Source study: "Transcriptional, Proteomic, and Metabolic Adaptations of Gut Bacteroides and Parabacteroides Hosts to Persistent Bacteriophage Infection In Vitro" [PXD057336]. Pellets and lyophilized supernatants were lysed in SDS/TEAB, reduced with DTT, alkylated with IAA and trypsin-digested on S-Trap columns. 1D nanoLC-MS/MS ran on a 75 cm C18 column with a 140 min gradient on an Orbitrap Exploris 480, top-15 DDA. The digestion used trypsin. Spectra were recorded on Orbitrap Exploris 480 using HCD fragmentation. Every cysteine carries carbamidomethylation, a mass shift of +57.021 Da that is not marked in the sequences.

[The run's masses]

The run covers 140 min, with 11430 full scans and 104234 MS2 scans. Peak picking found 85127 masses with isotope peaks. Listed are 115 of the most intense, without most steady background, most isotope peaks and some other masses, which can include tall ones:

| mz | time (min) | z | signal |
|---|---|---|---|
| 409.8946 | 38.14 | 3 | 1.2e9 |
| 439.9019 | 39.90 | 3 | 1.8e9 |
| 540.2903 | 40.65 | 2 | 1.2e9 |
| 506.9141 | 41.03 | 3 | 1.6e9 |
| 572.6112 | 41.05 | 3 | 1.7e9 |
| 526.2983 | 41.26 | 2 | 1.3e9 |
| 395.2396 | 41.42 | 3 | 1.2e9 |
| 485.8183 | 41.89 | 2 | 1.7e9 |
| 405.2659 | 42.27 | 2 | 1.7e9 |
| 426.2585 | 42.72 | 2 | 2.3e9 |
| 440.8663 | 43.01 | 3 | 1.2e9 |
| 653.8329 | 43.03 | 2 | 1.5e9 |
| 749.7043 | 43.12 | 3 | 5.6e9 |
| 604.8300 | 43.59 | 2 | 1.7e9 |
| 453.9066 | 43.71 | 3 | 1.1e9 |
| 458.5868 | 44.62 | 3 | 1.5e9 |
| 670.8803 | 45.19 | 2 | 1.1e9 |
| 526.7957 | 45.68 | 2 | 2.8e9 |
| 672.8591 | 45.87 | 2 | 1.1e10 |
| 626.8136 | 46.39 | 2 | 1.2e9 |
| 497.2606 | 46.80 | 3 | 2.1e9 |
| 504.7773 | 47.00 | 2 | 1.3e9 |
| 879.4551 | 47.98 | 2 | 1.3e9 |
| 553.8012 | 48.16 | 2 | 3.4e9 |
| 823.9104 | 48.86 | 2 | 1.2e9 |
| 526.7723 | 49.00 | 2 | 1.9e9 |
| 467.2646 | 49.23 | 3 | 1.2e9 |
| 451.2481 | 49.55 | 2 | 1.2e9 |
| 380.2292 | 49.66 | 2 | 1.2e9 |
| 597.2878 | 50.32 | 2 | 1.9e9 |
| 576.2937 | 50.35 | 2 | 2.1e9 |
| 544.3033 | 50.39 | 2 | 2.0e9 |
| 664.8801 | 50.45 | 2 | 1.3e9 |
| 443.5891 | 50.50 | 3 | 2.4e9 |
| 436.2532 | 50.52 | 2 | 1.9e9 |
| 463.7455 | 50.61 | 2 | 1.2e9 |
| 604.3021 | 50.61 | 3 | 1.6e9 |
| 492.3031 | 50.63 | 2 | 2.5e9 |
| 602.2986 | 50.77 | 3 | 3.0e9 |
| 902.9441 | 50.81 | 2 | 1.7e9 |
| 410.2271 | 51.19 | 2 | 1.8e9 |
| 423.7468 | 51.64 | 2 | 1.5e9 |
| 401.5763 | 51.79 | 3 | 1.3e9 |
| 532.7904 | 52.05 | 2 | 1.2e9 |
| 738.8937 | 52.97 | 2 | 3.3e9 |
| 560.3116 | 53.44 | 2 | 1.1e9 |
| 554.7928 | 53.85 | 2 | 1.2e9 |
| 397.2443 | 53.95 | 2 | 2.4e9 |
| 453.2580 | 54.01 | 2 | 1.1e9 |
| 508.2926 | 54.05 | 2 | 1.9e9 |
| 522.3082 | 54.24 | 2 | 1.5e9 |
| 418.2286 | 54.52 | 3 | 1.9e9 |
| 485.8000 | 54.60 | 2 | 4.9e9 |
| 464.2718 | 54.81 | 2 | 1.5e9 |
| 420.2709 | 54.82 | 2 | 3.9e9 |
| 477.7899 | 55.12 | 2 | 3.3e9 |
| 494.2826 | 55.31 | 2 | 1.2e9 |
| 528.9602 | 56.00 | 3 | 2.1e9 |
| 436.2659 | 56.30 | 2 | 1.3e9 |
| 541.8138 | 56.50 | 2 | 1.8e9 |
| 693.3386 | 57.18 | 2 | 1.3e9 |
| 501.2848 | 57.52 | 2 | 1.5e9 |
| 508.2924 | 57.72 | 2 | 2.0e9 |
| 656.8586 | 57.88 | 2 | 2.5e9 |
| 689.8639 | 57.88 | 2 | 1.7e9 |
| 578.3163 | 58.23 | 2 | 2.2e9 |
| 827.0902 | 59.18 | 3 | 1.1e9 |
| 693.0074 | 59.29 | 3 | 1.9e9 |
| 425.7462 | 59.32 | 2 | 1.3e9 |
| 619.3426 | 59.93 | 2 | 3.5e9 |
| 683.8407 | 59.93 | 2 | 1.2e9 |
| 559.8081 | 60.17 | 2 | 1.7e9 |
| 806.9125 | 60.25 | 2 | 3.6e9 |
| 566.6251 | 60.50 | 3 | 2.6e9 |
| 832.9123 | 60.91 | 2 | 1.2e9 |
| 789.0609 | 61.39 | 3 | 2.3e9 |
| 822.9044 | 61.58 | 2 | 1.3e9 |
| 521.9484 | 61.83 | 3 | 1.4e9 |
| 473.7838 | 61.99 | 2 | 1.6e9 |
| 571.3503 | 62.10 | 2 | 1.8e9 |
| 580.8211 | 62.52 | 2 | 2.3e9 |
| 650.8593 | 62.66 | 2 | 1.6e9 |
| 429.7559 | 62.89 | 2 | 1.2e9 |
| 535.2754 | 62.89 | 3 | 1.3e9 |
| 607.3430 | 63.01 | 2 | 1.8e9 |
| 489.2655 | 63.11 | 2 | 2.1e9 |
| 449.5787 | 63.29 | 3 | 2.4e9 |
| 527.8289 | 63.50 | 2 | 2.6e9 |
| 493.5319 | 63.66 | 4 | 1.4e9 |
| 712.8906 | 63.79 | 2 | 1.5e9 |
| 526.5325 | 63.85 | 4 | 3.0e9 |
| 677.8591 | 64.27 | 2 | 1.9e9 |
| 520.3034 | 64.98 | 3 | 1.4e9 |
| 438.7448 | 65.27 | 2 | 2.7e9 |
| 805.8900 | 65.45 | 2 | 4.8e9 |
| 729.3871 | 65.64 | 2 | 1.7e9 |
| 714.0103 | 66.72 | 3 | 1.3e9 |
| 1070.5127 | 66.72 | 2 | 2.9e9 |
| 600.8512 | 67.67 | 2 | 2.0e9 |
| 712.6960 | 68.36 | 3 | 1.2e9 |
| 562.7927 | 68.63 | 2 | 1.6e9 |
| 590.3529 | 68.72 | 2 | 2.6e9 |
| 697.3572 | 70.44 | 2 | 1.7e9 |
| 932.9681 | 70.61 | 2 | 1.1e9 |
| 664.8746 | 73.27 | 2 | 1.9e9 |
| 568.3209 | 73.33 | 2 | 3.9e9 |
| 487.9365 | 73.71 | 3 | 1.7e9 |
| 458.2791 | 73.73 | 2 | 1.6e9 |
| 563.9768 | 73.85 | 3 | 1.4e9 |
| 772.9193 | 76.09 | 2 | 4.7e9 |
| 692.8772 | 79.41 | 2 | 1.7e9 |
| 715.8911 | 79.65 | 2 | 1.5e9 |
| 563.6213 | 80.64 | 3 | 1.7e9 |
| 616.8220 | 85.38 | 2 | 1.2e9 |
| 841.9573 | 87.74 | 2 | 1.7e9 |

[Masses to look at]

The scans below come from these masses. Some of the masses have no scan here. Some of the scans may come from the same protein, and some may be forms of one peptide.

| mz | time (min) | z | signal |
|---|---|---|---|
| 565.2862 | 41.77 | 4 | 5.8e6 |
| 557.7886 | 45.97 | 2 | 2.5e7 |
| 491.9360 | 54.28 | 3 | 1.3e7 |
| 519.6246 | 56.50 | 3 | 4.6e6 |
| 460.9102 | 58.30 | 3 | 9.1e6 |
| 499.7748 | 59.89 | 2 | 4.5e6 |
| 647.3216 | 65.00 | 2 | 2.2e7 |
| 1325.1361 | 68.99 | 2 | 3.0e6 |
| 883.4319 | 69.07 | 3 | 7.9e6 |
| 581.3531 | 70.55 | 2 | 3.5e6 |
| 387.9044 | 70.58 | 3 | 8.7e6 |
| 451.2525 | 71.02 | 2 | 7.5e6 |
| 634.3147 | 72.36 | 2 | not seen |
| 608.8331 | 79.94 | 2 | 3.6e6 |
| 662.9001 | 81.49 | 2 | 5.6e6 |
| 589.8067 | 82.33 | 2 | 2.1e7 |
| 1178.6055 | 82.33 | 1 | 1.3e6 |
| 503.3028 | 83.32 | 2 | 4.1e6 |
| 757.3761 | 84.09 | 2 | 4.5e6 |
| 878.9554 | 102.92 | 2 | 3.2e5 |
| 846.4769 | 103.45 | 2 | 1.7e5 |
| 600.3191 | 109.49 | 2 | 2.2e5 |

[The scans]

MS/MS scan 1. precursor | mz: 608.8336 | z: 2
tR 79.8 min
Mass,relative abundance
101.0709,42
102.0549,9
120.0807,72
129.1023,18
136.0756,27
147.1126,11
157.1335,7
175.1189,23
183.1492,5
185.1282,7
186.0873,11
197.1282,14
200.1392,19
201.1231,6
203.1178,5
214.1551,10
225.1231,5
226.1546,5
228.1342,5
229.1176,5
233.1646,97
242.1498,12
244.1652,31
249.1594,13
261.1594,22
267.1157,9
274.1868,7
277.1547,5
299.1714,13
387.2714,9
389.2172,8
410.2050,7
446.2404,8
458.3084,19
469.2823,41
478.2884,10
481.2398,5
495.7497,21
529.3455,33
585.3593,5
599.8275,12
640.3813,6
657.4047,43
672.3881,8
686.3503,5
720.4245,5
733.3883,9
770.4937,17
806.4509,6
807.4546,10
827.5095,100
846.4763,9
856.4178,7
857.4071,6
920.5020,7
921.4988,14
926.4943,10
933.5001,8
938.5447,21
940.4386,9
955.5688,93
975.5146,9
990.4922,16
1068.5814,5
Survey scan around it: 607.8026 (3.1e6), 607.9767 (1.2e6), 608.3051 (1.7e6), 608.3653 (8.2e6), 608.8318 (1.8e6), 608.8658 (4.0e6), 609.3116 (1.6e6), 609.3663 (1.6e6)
Peak annotations:
147.1126 y1+
244.1652 y2+
733.3883 y6+
846.4763 y7+
975.5146 y8+
242.1498 b2+
129.1023 y1-H2O+
226.1546 y2-H2O+
225.1231 b2-NH3+
856.4178 b7-H2O+
857.4071 b7-NH3+
101.0709 a1+
214.1551 a2+
599.8275 prec-H2O++
102.0549 imm. E
120.0807 imm. F
Matches:
  QLEIENFVPK | 99%
Another precursor seems to contribute: FIQGLQAALVR (2+, m/z 608.37): y1+ 175.1189, b2+ 261.1594, y2+ 274.1868, y3+ 387.2714, b3+ 389.2172, b4+ 446.2404, y4+ 458.3084, y5+ 529.3455, y6+ 657.4047, y7+ 770.4937, y8+ 827.5095, y9+ 955.5688

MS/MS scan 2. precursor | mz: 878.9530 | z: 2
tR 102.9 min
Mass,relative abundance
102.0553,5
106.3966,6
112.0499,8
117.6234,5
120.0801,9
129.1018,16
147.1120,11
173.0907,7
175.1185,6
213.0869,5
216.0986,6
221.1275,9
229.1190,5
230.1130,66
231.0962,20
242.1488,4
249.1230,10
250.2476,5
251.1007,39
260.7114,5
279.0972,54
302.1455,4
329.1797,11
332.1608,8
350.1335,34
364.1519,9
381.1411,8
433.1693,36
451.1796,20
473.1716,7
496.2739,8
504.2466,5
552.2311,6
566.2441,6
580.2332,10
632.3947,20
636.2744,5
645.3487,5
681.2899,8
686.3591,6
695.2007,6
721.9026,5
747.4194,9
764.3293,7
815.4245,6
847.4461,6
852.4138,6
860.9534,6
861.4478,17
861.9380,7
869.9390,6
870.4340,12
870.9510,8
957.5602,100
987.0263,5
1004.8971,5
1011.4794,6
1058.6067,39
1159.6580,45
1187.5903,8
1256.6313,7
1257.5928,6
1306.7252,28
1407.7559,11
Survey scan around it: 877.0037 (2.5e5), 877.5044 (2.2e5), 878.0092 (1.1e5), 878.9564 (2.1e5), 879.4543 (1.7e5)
Peak annotations:
147.1120 y1+
632.3947 y6+
747.4194 y7+
957.5602 y9+
1058.6067 y10+
1159.6580 y11+
1306.7252 y12+
1407.7559 y13+
279.0972 b2+
350.1335 b3+
451.1796 b4+
129.1018 y1-H2O+
645.3487 y12-NH3++
433.1693 b4-H2O+
580.2332 b5-H2O+
681.2899 b6-H2O+
251.1007 a2+
869.9390 prec-H2O++
870.4340 prec-NH3++
173.0907 internal AT
221.1275 internal TF-CO
229.1190 internal LD
249.1230 internal TF
120.0801 imm. F
Matches:
  DYATFTTPLDGTTLLK | 99%

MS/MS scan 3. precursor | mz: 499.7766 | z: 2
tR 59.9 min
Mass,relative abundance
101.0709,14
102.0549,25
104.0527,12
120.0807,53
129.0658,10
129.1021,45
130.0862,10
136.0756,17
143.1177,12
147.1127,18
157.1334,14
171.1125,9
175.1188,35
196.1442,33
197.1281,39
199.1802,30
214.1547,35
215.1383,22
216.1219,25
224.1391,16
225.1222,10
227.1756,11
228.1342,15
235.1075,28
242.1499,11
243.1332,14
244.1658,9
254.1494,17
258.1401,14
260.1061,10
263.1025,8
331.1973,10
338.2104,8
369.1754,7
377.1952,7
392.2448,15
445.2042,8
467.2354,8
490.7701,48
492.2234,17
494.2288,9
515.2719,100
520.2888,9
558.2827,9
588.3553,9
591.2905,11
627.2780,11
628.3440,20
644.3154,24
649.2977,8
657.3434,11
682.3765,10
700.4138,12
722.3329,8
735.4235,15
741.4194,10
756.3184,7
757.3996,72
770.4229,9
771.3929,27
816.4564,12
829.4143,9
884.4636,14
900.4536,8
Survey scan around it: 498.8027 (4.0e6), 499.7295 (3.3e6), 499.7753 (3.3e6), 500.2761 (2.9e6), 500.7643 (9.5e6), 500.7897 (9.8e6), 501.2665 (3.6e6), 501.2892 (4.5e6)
Peak annotations:
175.1188 y1+
515.2719 y4+
258.1401 y4++
644.3154 y5+
757.3996 y6+
242.1499 b2+
224.1391 b2-H2O+
225.1222 b2-NH3+
338.2104 b3-NH3+
101.0709 a1+
214.1547 a2+
490.7701 prec-H2O++
102.0549 imm. E
Matches:
  QILEPGWR | 98%

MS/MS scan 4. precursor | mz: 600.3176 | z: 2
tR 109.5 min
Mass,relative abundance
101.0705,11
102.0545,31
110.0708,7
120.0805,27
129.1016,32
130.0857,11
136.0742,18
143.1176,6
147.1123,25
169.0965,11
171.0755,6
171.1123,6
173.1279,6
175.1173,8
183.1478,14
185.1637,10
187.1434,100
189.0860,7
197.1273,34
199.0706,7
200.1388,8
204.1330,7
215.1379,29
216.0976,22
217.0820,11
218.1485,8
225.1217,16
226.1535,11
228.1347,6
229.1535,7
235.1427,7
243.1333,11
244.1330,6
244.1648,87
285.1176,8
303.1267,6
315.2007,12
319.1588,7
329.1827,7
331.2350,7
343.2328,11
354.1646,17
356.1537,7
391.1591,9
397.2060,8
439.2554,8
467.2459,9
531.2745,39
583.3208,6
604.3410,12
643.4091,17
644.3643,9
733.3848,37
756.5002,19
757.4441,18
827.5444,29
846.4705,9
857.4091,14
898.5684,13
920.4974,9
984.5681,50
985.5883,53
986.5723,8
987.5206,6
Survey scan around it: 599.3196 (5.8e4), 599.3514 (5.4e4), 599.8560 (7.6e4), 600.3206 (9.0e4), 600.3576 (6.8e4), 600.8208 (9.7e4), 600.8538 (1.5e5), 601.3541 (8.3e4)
Compared with scan 1, this peptide measures about 17.03 Da lighter. Recurring here: scan 1's y1+, y2+, y6+ and y7+. Moved by the same mass: that scan's b2+ to 225.1217.
Peak annotations:
147.1123 y1+
244.1648 y2+
343.2328 y3+
604.3410 y5+
733.3848 y6+
846.4705 y7+
225.1217 b2+
354.1646 b3+
467.2459 b4+
857.4091 b7+
129.1016 y1-H2O+
130.0857 y1-NH3+
226.1535 y2-H2O+
197.1273 a2+
439.2554 a4+
391.1591 internal ENF
101.0705 imm. Q
102.0545 imm. E
120.0805 imm. F
Matches:
  [-17.0265]-QLEIENFVPK | 99%
Another precursor seems to contribute: TNSAALAQILAK (2+, m/z 600.85): b2+ 216.0976, y2+ 218.1485, b3+ 303.1267, y3+ 331.2350, y6+ 643.4091, y7+ 756.5002, y9+ 898.5684

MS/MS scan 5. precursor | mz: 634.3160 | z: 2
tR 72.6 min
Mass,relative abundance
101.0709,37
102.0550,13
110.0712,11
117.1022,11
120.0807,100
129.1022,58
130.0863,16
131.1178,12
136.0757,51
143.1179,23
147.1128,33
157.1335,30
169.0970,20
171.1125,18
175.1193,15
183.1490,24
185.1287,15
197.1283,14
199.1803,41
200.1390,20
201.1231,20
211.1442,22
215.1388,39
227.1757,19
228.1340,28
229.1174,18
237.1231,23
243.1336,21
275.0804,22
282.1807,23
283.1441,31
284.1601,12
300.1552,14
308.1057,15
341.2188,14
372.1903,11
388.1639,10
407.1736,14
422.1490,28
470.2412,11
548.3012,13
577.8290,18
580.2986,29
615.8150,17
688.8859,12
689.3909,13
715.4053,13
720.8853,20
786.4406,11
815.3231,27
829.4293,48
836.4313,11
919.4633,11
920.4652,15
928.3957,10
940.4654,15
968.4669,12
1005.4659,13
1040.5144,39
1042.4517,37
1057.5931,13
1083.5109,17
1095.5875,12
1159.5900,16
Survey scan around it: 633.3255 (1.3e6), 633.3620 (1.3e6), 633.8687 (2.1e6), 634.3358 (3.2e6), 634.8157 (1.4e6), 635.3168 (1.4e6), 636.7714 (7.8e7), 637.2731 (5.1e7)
Peak annotations: no assignments
Matches: none found

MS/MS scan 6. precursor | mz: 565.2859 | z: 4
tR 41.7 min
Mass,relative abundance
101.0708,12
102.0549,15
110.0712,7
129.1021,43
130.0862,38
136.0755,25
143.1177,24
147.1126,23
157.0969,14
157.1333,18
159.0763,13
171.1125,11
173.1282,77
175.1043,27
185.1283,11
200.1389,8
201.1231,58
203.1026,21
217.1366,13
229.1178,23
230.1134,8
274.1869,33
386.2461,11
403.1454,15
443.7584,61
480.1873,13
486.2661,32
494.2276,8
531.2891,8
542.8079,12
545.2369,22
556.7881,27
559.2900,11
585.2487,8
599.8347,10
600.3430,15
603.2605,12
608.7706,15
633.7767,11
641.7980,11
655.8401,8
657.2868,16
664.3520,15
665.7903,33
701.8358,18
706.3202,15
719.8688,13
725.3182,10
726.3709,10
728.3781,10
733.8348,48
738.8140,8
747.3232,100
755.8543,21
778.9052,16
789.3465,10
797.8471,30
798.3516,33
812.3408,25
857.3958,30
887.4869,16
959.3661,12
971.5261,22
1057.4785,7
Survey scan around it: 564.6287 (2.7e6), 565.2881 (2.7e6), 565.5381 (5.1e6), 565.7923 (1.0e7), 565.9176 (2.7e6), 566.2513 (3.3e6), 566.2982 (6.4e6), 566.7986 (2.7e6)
Peak annotations: no assignments
Matches: unassigned

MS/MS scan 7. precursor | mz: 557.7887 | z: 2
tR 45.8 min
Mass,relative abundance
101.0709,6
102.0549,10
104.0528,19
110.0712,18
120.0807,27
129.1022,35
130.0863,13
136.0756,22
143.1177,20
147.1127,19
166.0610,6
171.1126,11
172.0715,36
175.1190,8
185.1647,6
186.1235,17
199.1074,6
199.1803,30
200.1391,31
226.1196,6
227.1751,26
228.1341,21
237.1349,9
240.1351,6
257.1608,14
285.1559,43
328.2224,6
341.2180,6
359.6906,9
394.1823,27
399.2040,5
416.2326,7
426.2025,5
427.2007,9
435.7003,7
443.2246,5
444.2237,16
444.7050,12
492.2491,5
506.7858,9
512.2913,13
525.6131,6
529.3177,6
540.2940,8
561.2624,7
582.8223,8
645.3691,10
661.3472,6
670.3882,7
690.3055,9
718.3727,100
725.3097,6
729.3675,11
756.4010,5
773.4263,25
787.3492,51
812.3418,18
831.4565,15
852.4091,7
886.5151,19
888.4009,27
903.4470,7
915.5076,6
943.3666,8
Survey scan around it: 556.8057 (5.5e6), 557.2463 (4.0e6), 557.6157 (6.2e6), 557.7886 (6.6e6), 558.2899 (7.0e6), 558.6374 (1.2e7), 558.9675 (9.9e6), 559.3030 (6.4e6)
Peak annotations:
175.1190 y1+
561.2624 y5+
690.3055 y6+
787.3492 y7+
394.1823 y7++
888.4009 y8+
444.7050 y8++
227.1751 b2+
328.2224 b3+
435.7003 y8-H2O++
199.1803 a2+
102.0549 imm. E
Matches:
  ILTPEEDAAR | 99%

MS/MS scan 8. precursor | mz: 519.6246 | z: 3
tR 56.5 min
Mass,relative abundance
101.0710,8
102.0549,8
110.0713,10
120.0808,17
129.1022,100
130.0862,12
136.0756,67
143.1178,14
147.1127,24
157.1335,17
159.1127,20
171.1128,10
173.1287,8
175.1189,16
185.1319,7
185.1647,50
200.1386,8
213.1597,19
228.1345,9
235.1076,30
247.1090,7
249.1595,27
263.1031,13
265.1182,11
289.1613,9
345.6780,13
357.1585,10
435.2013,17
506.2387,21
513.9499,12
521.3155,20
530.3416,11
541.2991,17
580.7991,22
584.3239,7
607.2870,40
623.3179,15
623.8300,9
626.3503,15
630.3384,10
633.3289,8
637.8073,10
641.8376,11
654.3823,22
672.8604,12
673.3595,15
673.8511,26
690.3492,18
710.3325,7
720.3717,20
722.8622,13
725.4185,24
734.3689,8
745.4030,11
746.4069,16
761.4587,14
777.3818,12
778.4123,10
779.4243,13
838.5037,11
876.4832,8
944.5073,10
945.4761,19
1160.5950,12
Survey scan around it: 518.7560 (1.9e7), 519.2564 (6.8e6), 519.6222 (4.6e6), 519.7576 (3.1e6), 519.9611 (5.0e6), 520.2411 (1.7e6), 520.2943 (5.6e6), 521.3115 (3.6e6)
Peak annotations:
175.1189 y1+
672.8604 y12++
213.1597 b2+
185.1647 a2+
513.9499 prec-NH3+++
101.0710 imm. Q
102.0549 imm. E
673.3595 y12++ 13C
Matches:
  LVVATKGDLLDQER | 90%
Another precursor seems to contribute: ALPKDTVILTAGCAK (3+, m/z 519.96): y1+ 147.1127, y4+ 435.2013, y5+ 506.2387, y6+ 607.2870, b6+ 626.3503, y7+ 720.3717, b7+ 725.4185, b8+ 838.5037

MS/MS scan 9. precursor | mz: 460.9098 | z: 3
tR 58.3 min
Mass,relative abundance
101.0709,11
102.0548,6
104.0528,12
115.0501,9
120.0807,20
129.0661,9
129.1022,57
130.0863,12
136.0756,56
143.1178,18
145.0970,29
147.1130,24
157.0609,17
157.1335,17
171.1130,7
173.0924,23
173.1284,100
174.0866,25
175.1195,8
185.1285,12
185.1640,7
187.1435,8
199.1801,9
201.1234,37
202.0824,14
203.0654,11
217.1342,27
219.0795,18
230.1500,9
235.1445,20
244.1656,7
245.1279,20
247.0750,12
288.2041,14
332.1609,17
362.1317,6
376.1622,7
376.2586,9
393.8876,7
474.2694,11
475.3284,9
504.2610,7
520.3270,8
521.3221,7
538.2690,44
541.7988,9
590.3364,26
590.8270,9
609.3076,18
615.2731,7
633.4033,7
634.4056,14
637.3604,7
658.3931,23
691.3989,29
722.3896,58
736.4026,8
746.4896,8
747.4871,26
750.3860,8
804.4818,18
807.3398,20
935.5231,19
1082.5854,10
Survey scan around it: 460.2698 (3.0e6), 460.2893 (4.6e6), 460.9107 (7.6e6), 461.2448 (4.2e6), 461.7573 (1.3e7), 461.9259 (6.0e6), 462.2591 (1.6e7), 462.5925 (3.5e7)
Peak annotations:
147.1130 y1+
376.2586 y3+
475.3284 y4+
691.3989 y6+
804.4818 y7+
935.5231 y8+
1082.5854 y9+
541.7988 y9++
393.8876 y10+++
202.0824 b2+
129.1022 y1-H2O+
130.0863 y1-NH3+
174.0866 a2+
332.1609 internal SPF
104.0528 imm. M
120.0807 imm. F
Matches:
  NSPFMITDVTKK | 99%

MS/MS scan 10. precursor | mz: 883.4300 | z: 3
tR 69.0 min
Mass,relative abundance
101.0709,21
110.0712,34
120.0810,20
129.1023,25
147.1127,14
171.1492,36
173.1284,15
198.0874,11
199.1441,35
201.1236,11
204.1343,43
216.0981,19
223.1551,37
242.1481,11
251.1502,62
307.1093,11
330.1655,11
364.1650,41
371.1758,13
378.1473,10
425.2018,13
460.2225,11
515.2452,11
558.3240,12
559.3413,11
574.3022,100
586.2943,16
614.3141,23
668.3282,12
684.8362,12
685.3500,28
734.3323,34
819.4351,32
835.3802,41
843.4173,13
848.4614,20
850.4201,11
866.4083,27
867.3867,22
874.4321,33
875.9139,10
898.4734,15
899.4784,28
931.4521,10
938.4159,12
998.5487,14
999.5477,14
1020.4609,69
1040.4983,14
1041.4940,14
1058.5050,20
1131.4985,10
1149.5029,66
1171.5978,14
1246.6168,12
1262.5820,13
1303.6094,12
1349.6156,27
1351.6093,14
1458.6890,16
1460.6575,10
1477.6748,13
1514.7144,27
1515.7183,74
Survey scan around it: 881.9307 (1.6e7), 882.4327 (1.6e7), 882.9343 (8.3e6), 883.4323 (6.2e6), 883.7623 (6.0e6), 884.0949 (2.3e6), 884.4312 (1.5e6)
Peak annotations:
147.1127 y1+
204.1343 y2+
364.1650 y3+
574.3022 y5+
734.3323 y6+
835.3802 y7+
1020.4609 y9+
1149.5029 y10+
1262.5820 y11+
1349.6156 y12+
1477.6748 y13+
199.1441 b2+
614.3141 b6+
685.3500 b7+
843.4173 b9+
1058.5050 b11+
1171.5978 b12+
129.1023 y1-H2O+
460.2225 y4-NH3+
1131.4985 y10-H2O+
1460.6575 y13-NH3+
668.3282 b7-NH3+
1040.4983 b11-H2O+
1041.4940 b11-NH3+
171.1492 a2+
173.1284 internal SI-CO
198.0874 internal TN-H2O
201.1236 internal SI
216.0981 internal TN
242.1481 internal QI
330.1655 internal VET
371.1758 internal CPL
101.0709 imm. Q
Matches:
  VVETNAAGTSQIQSIEGQTCPLCGK | 99%

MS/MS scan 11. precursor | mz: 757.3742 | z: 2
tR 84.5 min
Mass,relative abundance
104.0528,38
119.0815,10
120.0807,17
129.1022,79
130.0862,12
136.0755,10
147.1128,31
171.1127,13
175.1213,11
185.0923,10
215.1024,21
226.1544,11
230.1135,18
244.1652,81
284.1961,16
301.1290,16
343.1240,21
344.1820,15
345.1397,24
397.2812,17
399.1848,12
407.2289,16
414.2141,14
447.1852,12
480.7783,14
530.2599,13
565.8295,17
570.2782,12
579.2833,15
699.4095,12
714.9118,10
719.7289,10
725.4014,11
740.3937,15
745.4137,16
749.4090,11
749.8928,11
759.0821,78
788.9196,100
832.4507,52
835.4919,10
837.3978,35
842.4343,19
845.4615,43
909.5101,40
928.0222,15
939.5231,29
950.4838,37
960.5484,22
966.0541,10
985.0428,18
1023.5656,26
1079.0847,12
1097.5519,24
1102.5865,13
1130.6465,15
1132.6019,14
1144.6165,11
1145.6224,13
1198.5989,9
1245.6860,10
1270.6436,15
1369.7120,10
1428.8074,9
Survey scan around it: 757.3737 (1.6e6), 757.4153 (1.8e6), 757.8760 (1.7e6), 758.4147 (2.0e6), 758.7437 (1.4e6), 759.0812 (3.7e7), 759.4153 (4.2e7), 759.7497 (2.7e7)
Peak annotations:
147.1128 y1+
244.1652 y2+
407.2289 y3+
837.3978 y7+
950.4838 y8+
1097.5519 y9+
1198.5989 y10+
215.1024 b2+
129.1022 y1-H2O+
130.0862 y1-NH3+
226.1544 y2-H2O+
399.1848 b4-H2O+
120.0807 imm. F
136.0755 imm. Y
Matches:
  VDTTFLSDDIYPK | 99%

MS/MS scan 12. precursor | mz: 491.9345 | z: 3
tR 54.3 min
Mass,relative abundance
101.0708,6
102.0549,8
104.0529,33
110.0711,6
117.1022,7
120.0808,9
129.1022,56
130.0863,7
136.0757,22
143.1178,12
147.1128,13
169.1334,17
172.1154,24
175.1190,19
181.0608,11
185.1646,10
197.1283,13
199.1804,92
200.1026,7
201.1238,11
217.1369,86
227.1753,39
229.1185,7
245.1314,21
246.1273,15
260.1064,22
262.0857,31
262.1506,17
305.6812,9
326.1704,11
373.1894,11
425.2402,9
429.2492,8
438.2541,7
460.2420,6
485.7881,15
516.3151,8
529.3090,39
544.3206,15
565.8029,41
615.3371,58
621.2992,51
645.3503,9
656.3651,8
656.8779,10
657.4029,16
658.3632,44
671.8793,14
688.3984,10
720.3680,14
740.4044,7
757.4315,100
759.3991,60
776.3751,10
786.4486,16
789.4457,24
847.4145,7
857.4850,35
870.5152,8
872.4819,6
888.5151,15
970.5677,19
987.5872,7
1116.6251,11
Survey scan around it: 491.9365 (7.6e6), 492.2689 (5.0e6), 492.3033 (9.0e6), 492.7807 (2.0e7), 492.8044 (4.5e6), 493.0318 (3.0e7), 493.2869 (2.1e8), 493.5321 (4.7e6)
Peak annotations:
175.1190 y1+
529.3090 y5+
657.4029 y6+
786.4486 y7+
857.4850 y8+
429.2492 y8++
970.5677 y9+
485.7881 y9++
565.8029 y10++
615.3371 y11++
671.8793 y12++
245.1314 b2+
217.1369 a2+
373.1894 internal IVC
102.0549 imm. E
104.0529 imm. M
Matches:
  MIVCIAEKPSVAR | 99%

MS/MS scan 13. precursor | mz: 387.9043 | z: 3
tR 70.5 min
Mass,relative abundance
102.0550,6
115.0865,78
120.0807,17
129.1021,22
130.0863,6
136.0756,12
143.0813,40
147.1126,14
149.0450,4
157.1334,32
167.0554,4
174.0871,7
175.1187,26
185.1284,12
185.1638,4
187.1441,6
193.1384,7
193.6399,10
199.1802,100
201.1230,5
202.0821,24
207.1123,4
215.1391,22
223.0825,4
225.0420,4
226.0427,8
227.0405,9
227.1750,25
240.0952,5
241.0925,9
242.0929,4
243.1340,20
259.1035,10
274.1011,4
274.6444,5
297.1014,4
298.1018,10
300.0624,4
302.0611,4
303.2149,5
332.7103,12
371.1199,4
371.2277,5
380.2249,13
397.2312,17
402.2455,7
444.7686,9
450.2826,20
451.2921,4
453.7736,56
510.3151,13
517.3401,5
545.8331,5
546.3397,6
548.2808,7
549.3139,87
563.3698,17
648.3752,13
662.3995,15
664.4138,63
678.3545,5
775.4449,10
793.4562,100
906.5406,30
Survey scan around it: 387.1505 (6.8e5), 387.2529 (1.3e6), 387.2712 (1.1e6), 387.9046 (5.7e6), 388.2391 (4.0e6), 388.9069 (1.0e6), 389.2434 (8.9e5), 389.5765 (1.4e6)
Peak annotations:
175.1187 y1+
303.2149 y2+
450.2826 y3+
563.3698 y4+
664.4138 y5+
332.7103 y5++
793.4562 y6+
397.2312 y6++
906.5406 y7+
453.7736 y7++
510.3151 y8++
545.8331 y9++
143.0813 b2+
546.3397 y4-NH3+
775.4449 y6-H2O+
444.7686 y7-H2O++
115.0865 a2+
157.1334 internal AI-CO
185.1284 internal AI
187.1441 internal TL-CO
199.1802 internal II-CO
215.1391 internal TL
227.1750 internal II
243.1340 internal IE
102.0550 imm. E
120.0807 imm. F
Matches:
  AAIIETLFKR | 99%

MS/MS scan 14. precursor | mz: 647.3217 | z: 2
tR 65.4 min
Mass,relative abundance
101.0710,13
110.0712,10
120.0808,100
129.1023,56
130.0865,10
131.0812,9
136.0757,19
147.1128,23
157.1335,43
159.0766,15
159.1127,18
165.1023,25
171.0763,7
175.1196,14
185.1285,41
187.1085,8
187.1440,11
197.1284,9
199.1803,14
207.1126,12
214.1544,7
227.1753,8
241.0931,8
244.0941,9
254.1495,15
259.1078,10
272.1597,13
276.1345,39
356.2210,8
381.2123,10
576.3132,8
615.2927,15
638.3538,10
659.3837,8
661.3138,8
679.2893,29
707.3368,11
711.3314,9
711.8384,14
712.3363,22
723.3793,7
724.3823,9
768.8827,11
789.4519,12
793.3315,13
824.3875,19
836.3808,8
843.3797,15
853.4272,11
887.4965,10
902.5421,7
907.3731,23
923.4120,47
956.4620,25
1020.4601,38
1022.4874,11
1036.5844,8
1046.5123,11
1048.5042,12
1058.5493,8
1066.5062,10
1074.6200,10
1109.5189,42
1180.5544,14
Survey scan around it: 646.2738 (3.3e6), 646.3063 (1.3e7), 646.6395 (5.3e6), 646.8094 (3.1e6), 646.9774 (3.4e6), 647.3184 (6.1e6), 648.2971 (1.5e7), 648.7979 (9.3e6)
Peak annotations:
147.1128 y1+
381.2123 y3+
707.3368 y5+
836.3808 y6+
923.4120 y7+
1022.4874 y8+
1109.5189 y9+
1180.5544 y10+
185.1285 b2+
272.1597 b3+
129.1023 y1-H2O+
130.0865 y1-NH3+
254.1495 b3-H2O+
157.1335 a2+
120.0808 imm. F
136.0757 imm. Y
Matches:
  LASVSEYYFSK | 99%
Another precursor seems to contribute: FQLNNPMM[+15.9949]ER (2+, m/z 648.30): y1+ 175.1196, b2+ 276.1345, y5+ 679.2893, y6+ 793.3315, y7+ 907.3731, y8+ 1020.4601

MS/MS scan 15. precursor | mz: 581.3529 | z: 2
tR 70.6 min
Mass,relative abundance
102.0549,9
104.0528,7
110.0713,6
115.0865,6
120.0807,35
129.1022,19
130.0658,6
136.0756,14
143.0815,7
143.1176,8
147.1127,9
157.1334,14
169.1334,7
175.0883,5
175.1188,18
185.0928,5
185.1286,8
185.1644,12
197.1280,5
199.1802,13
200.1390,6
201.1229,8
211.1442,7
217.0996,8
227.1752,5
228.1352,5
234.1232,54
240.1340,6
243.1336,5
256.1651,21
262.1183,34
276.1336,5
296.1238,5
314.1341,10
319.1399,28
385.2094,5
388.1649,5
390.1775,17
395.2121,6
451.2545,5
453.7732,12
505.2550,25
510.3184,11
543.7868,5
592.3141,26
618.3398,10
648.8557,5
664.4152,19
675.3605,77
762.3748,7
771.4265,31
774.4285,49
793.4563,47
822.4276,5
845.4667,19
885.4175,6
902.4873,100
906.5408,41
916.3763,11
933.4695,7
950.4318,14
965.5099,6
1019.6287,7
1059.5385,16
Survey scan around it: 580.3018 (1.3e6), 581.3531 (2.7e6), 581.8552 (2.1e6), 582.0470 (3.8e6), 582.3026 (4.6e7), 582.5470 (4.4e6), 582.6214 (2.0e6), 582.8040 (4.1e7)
The same neutral mass as scan 13, in a different charge state and at about the same time. Shared peaks include scan 13's b2+, y1+, y5+, y6+, y7+, y7++ and y8++.
Peak annotations:
175.1188 y1+
664.4152 y5+
793.4563 y6+
906.5408 y7+
453.7732 y7++
1019.6287 y8+
510.3184 y8++
143.0815 b2+
256.1651 b3+
115.0865 a2+
102.0549 imm. E
120.0807 imm. F
Matches:
  AAIIETLFKR | 99%
Another precursor seems to contribute: NFGAVGIGLCR (2+, m/z 582.30): b2+ 262.1183, b3+ 319.1399, b4+ 390.1775, y4+ 505.2550, y5+ 618.3398, y6+ 675.3605, y7+ 774.4285, y8+ 845.4667, y9+ 902.4873

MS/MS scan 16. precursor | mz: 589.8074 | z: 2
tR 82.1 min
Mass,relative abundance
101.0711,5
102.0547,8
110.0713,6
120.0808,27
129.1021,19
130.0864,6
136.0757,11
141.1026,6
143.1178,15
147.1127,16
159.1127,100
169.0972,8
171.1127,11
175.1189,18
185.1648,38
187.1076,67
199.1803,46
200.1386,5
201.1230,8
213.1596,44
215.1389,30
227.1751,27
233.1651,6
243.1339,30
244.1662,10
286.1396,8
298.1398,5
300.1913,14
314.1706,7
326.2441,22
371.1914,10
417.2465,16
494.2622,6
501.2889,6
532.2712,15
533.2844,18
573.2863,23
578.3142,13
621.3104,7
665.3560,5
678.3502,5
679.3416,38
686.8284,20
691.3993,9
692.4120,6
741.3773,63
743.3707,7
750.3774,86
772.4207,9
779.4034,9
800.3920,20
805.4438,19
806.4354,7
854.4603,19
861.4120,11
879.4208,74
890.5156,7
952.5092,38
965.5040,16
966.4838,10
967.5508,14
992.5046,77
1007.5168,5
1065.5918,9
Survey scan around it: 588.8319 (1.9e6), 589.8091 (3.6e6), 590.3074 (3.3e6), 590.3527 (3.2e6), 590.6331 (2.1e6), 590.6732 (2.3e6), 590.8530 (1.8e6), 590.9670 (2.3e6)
Peak annotations:
175.1189 y1+
417.2465 y3+
532.2712 y4+
679.3416 y5+
750.3774 y6+
879.4208 y7+
992.5046 y8+
187.1076 b2+
300.1913 b3+
861.4120 y7-H2O+
169.0972 b2-H2O+
159.1127 a2+
215.1389 internal LE-CO
243.1339 internal LE
314.1706 internal LEA
102.0547 imm. E
120.0808 imm. F
Matches:
  SVLEAFDLER | 99%
Another precursor seems to contribute: VLILPAPAEEK (2+, m/z 590.35): y1+ 147.1127, b2+ 213.1596, b3+ 326.2441, y5+ 573.2863, y7+ 741.3773, y8+ 854.4603, y9+ 967.5508

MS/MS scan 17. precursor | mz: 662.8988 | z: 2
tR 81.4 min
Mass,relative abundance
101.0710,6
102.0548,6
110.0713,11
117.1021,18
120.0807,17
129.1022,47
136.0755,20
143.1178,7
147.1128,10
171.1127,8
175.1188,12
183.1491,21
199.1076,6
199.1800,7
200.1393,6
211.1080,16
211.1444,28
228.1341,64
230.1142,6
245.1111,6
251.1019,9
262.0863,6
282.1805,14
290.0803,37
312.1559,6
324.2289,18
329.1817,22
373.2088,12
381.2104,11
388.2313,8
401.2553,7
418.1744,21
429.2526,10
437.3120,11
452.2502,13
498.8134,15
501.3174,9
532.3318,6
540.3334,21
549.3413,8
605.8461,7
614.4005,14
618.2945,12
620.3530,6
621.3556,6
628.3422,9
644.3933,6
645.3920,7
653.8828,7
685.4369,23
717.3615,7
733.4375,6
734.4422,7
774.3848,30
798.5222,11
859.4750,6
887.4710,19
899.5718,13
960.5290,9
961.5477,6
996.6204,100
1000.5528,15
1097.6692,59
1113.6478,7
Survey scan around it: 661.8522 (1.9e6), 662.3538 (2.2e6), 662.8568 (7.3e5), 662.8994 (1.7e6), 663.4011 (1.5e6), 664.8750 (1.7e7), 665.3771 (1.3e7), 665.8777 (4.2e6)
Peak annotations:
175.1188 y1+
388.2313 y3+
501.3174 y4+
614.4005 y5+
685.4369 y6+
798.5222 y7+
899.5718 y8+
996.6204 y9+
498.8134 y9++
1097.6692 y10+
549.3413 y10++
228.1341 b2+
329.1817 b3+
540.3334 y10-H2O++
211.1080 b2-NH3+
312.1559 b3-NH3+
200.1393 a2+
171.1127 internal TP-CO
199.1076 internal TP
230.1142 internal QT
101.0710 imm. Q
Matches:
  VQTPTLALIVNR | 99%
Another precursor seems to contribute: IPILLGVGGNNTR (2+, m/z 662.39): b2+ 211.1444, b3+ 324.2289, b4+ 437.3120, y6+ 618.2945, y7+ 717.3615, y8+ 774.3848, y9+ 887.4710, y10+ 1000.5528

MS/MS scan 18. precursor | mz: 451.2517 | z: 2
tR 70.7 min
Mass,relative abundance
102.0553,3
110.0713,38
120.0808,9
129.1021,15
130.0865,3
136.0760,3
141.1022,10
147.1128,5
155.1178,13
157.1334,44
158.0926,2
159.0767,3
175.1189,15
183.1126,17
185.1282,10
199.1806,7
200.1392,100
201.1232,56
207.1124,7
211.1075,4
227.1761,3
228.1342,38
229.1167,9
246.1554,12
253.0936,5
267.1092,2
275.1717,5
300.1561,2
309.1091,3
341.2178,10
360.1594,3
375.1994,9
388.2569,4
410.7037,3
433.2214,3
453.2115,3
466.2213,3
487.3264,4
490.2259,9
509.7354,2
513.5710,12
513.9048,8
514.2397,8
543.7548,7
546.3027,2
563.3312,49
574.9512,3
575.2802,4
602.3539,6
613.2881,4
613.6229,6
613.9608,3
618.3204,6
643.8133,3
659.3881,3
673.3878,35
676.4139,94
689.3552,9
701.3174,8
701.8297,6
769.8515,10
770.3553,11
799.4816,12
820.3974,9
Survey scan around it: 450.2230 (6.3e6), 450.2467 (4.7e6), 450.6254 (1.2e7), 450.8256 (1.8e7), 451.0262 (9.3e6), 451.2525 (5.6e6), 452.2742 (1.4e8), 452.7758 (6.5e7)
Peak annotations:
147.1128 y1+
275.1717 y3+
388.2569 y4+
487.3264 y5+
602.3539 y6+
673.3878 y7+
229.1167 b2+
300.1561 b3+
129.1021 y1-H2O+
130.0865 y1-NH3+
200.1392 y2-H2O+
211.1075 b2-H2O+
201.1232 a2+
Matches:
  DIADVLGAK | 99%
Another precursor seems to contribute: ALNLDAIHDTVHEMAKDEAR (5+, m/z 450.63): y1+ 175.1189, b2+ 185.1282, y2+ 246.1554, y3+ 375.1994, y4+ 490.2259, y5+ 618.3204, y6+ 689.3552, y7+ 820.3974

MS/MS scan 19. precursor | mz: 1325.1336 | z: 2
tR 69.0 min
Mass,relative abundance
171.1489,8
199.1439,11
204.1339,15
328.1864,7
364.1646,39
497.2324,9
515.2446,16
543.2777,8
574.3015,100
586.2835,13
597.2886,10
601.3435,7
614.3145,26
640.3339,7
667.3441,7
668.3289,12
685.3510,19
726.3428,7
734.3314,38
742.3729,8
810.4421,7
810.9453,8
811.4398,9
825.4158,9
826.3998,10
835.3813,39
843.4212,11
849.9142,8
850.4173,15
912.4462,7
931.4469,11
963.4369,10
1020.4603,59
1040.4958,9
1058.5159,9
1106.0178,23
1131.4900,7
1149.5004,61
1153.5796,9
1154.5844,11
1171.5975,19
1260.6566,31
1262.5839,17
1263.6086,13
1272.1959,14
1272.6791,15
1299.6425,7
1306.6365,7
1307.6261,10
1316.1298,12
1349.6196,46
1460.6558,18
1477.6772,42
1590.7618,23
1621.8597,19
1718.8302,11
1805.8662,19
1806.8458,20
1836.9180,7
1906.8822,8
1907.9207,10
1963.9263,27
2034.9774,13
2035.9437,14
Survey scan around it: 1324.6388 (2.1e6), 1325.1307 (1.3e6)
Peak annotations:
204.1339 y2+
364.1646 y3+
574.3015 y5+
734.3314 y6+
835.3813 y7+
963.4369 y8+
1020.4603 y9+
1149.5004 y10+
1262.5839 y11+
1349.6196 y12+
1477.6772 y13+
1590.7618 y14+
1718.8302 y15+
1805.8662 y16+
1963.9263 y18+
199.1439 b2+
328.1864 b3+
543.2777 b5+
614.3145 b6+
685.3510 b7+
742.3729 b8+
843.4212 b9+
1058.5159 b11+
1171.5975 b12+
1299.6425 b13+
1131.4900 y10-H2O+
1460.6558 y13-NH3+
597.2886 b6-NH3+
667.3441 b7-H2O+
668.3289 b7-NH3+
825.4158 b9-H2O+
826.3998 b9-NH3+
912.4462 b10-H2O+
1040.4958 b11-H2O+
1153.5796 b12-H2O+
171.1489 a2+
1316.1298 prec-NH3++
1154.5844 b12-H2O+ 13C
Matches:
  VVETNAAGTSQIQSIEGQTCPLCGK with an M+1 precursor | 99%

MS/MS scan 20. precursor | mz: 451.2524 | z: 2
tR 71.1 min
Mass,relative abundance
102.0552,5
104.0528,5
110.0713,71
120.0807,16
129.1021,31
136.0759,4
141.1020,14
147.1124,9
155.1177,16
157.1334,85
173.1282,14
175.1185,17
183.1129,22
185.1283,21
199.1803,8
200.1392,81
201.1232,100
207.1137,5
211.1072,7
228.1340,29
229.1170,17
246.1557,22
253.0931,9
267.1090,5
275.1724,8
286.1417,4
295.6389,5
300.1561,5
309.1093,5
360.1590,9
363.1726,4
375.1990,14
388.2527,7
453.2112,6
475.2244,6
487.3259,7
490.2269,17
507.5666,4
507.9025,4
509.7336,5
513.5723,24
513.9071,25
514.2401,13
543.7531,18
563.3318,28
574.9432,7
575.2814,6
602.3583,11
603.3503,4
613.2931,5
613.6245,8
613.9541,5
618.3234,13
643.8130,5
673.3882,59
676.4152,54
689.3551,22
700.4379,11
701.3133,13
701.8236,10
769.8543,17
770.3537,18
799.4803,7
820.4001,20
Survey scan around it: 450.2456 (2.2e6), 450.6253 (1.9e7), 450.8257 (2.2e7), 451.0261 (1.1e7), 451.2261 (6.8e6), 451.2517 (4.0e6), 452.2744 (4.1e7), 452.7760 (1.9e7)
Same precursor as scan 18 and at about the same time. Shared peaks include that scan's b2+, b3+, y1+, y3+, y4+, y5+, y6+ and y7+.
Peak annotations:
147.1124 y1+
275.1724 y3+
388.2527 y4+
487.3259 y5+
602.3583 y6+
673.3882 y7+
229.1170 b2+
300.1561 b3+
129.1021 y1-H2O+
200.1392 y2-H2O+
211.1072 b2-H2O+
201.1232 a2+
286.1417 internal ADV
Matches:
  DIADVLGAK | 99%
Another precursor seems to contribute: ALNLDAIHDTVHEMAKDEAR (5+, m/z 450.63): y1+ 175.1185, b2+ 185.1283, y2+ 246.1557, y3+ 375.1990, y4+ 490.2269, y5+ 618.3234, y6+ 689.3551, y7+ 820.4001

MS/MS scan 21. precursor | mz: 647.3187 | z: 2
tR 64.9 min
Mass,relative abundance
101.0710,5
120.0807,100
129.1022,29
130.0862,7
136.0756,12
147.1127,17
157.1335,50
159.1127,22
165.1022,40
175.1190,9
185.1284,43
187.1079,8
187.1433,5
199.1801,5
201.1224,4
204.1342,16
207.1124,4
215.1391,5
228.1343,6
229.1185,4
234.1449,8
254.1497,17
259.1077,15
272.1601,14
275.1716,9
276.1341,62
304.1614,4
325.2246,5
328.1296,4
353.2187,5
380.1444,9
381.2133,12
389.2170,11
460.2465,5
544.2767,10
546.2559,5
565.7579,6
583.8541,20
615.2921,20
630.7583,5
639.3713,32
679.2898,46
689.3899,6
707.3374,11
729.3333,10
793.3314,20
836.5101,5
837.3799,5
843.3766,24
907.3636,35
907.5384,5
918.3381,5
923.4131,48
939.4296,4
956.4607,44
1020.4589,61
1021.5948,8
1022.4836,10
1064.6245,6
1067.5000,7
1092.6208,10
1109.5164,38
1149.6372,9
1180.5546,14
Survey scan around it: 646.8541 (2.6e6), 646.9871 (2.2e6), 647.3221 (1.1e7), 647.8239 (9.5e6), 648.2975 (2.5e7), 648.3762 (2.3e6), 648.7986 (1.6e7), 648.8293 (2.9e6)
The same precursor as scan 14 and at about the same time. Shared peaks include that scan's b3+, y1+, y3+, y5+, y7+, y8+, y9+ and y10+.
Peak annotations:
147.1127 y1+
234.1449 y2+
381.2133 y3+
544.2767 y4+
707.3374 y5+
923.4131 y7+
1022.4836 y8+
1109.5164 y9+
1180.5546 y10+
185.1284 b2+
272.1601 b3+
129.1022 y1-H2O+
130.0862 y1-NH3+
546.2559 y9-H2O++
254.1497 b3-H2O+
353.2187 b4-H2O+
157.1335 a2+
380.1444 internal SEY
120.0807 imm. F
136.0756 imm. Y
Matches:
  LASVSEYYFSK | 99%
Another precursor seems to contribute: FQLNNPMM[+15.9949]ER (2+, m/z 648.30): y1+ 175.1190, b2+ 276.1341, y2+ 304.1614, b3+ 389.2170, y5+ 679.2898, y6+ 793.3314, y8+ 1020.4589

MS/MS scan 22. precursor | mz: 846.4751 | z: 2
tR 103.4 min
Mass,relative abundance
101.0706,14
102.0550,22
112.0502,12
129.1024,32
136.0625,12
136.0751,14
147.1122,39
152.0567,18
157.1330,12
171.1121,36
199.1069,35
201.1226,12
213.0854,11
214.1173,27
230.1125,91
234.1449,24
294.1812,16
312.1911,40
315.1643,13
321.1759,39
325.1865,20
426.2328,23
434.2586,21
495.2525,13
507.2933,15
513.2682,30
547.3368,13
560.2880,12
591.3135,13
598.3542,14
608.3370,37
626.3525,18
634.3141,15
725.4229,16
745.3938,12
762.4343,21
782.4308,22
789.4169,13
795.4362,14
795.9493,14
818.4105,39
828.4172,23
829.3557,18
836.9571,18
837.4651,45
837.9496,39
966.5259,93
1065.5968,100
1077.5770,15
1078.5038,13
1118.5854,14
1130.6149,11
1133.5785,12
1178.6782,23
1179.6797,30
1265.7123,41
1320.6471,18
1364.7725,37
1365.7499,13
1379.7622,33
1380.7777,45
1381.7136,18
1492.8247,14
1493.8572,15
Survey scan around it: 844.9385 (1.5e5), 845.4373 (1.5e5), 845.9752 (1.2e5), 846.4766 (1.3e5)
Peak annotations:
147.1122 y1+
234.1449 y2+
321.1759 y3+
434.2586 y4+
547.3368 y5+
762.4343 y7+
966.5259 y9+
1065.5968 y10+
1178.6782 y11+
1265.7123 y12+
1379.7622 y13+
1492.8247 y14+
795.4362 y15++
199.1069 b2+
312.1911 b3+
426.2328 b4+
513.2682 b5+
626.3525 b6+
725.4229 b7+
782.4308 b8+
129.1024 y1-H2O+
294.1812 b3-H2O+
495.2525 b5-H2O+
608.3370 b6-H2O+
171.1121 a2+
598.3542 a6+
836.9571 prec-H2O++
837.4651 prec-NH3++
201.1226 internal SI
315.1643 internal LNS
325.1865 internal PLN
101.0706 imm. Q
1179.6797 y11+ 13C
Matches:
  TPLNSIVGFSQILSSK with an M+1 precursor | 99%

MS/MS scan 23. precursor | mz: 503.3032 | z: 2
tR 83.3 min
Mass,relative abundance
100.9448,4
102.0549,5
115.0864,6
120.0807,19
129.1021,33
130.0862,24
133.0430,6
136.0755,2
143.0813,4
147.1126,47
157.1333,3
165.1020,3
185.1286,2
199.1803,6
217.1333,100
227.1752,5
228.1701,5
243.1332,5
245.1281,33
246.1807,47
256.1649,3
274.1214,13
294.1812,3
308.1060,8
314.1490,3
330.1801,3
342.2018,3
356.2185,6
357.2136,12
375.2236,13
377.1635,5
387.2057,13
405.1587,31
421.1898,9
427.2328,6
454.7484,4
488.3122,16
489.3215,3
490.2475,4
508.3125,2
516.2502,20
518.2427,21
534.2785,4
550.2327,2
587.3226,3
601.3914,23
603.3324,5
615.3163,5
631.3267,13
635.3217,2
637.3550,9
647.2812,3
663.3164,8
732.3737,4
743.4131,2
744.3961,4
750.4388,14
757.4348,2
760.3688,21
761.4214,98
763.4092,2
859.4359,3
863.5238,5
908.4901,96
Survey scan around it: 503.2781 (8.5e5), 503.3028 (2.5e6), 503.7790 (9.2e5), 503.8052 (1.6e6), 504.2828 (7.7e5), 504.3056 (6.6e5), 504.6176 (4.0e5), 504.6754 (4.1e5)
Compared with scan 13, the neutral mass is about 156.10 Da lighter. The peaks in common include scan 13's b2+. Shifted by that mass: scan 13's y2+ to 147.1126 (y1+ here), y3+ to 294.1812 (y2+ here), y5+ to 508.3125 (y4+ here), y6+ to 637.3550 (y5+ here), y7+ to 750.4388 (y6+ here).
Peak annotations:
147.1126 y1+
294.1812 y2+
508.3125 y4+
637.3550 y5+
750.4388 y6+
863.5238 y7+
143.0813 b2+
256.1649 b3+
129.1021 y1-H2O+
130.0862 y1-NH3+
115.0864 a2+
228.1701 a3+
102.0549 imm. E
120.0807 imm. F
Matches:
  AAIIETLFK | 99%

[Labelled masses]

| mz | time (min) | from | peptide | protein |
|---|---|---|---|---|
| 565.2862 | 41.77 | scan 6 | unassigned | - |
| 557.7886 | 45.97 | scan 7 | ILTPEEDAAR | TrkA family potassium uptake protein (A0A3E4IAC0) |
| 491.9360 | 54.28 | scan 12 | MIVCIAEKPSVAR | DNA topoisomerase (A0A6N2RC29) |
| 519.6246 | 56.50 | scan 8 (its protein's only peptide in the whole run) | LVVATKGDLLDQER | Haloacid dehalogenase-like hydrolase (A0A139LJW0) (rests on one peptide) |
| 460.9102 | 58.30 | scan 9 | NSPFMITDVTKK | DNA topoisomerase (A0A6N2RC29) |
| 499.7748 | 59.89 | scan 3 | QILEPGWR | DNA topoisomerase (A0A6N2RC29) |
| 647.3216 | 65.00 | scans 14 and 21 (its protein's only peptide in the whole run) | LASVSEYYFSK | Aminotransferase (A0A6N2XGM0) (rests on one peptide) |
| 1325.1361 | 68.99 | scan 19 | VVETNAAGTSQIQSIEGQTCPLCGK with an M+1 precursor | DNA topoisomerase (A0A6N2RC29) |
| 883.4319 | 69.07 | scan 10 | VVETNAAGTSQIQSIEGQTCPLCGK | DNA topoisomerase (A0A6N2RC29) |
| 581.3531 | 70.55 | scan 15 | AAIIETLFKR | DNA topoisomerase (A0A6N2RC29) |
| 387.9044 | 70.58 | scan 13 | AAIIETLFKR | DNA topoisomerase (A0A6N2RC29) |
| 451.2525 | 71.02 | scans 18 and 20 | DIADVLGAK | DNA topoisomerase (A0A6N2RC29) |
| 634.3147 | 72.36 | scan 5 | unassigned | - |
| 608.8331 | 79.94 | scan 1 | QLEIENFVPK | DNA topoisomerase (A0A6N2RC29) |
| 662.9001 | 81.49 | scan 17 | VQTPTLALIVNR | DNA topoisomerase (A0A6N2RC29) |
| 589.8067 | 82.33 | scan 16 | SVLEAFDLER | TrkA family potassium uptake protein (A0A3E4IAC0) |
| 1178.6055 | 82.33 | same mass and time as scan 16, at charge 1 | SVLEAFDLER | TrkA family potassium uptake protein (A0A3E4IAC0) |
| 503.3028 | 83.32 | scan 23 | AAIIETLFK | DNA topoisomerase (A0A6N2RC29) |
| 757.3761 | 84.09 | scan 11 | VDTTFLSDDIYPK | DNA topoisomerase (A0A6N2RC29) |
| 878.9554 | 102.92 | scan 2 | DYATFTTPLDGTTLLK | DNA topoisomerase (A0A6N2RC29) |
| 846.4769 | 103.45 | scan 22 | TPLNSIVGFSQILSSK with an M+1 precursor | histidine kinase (A0AAQ0LJX0) |
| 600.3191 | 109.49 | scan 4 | [-17.0265]-QLEIENFVPK | DNA topoisomerase (A0A6N2RC29) |

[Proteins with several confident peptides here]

- Scans 1, 2, 3, 4, 9, 10, 11, 12, 13, 15, 17, 18, 19, 20 and 23: 11 peptides of DNA topoisomerase (topB_1, A0A6N2RC29, Bacteroides intestinalis). These scans cover residues 1-22, 192-213, 282-293, 341-353, 363-378, 449-456, 542-551 and 668-692 of its 718 residues.
- Scans 7 and 16: 2 peptides of TrkA family potassium uptake protein (DWX27_03105, A0A3E4IAC0, Bacteroides intestinalis). These scans cover residues 105-124 of its 228 residues.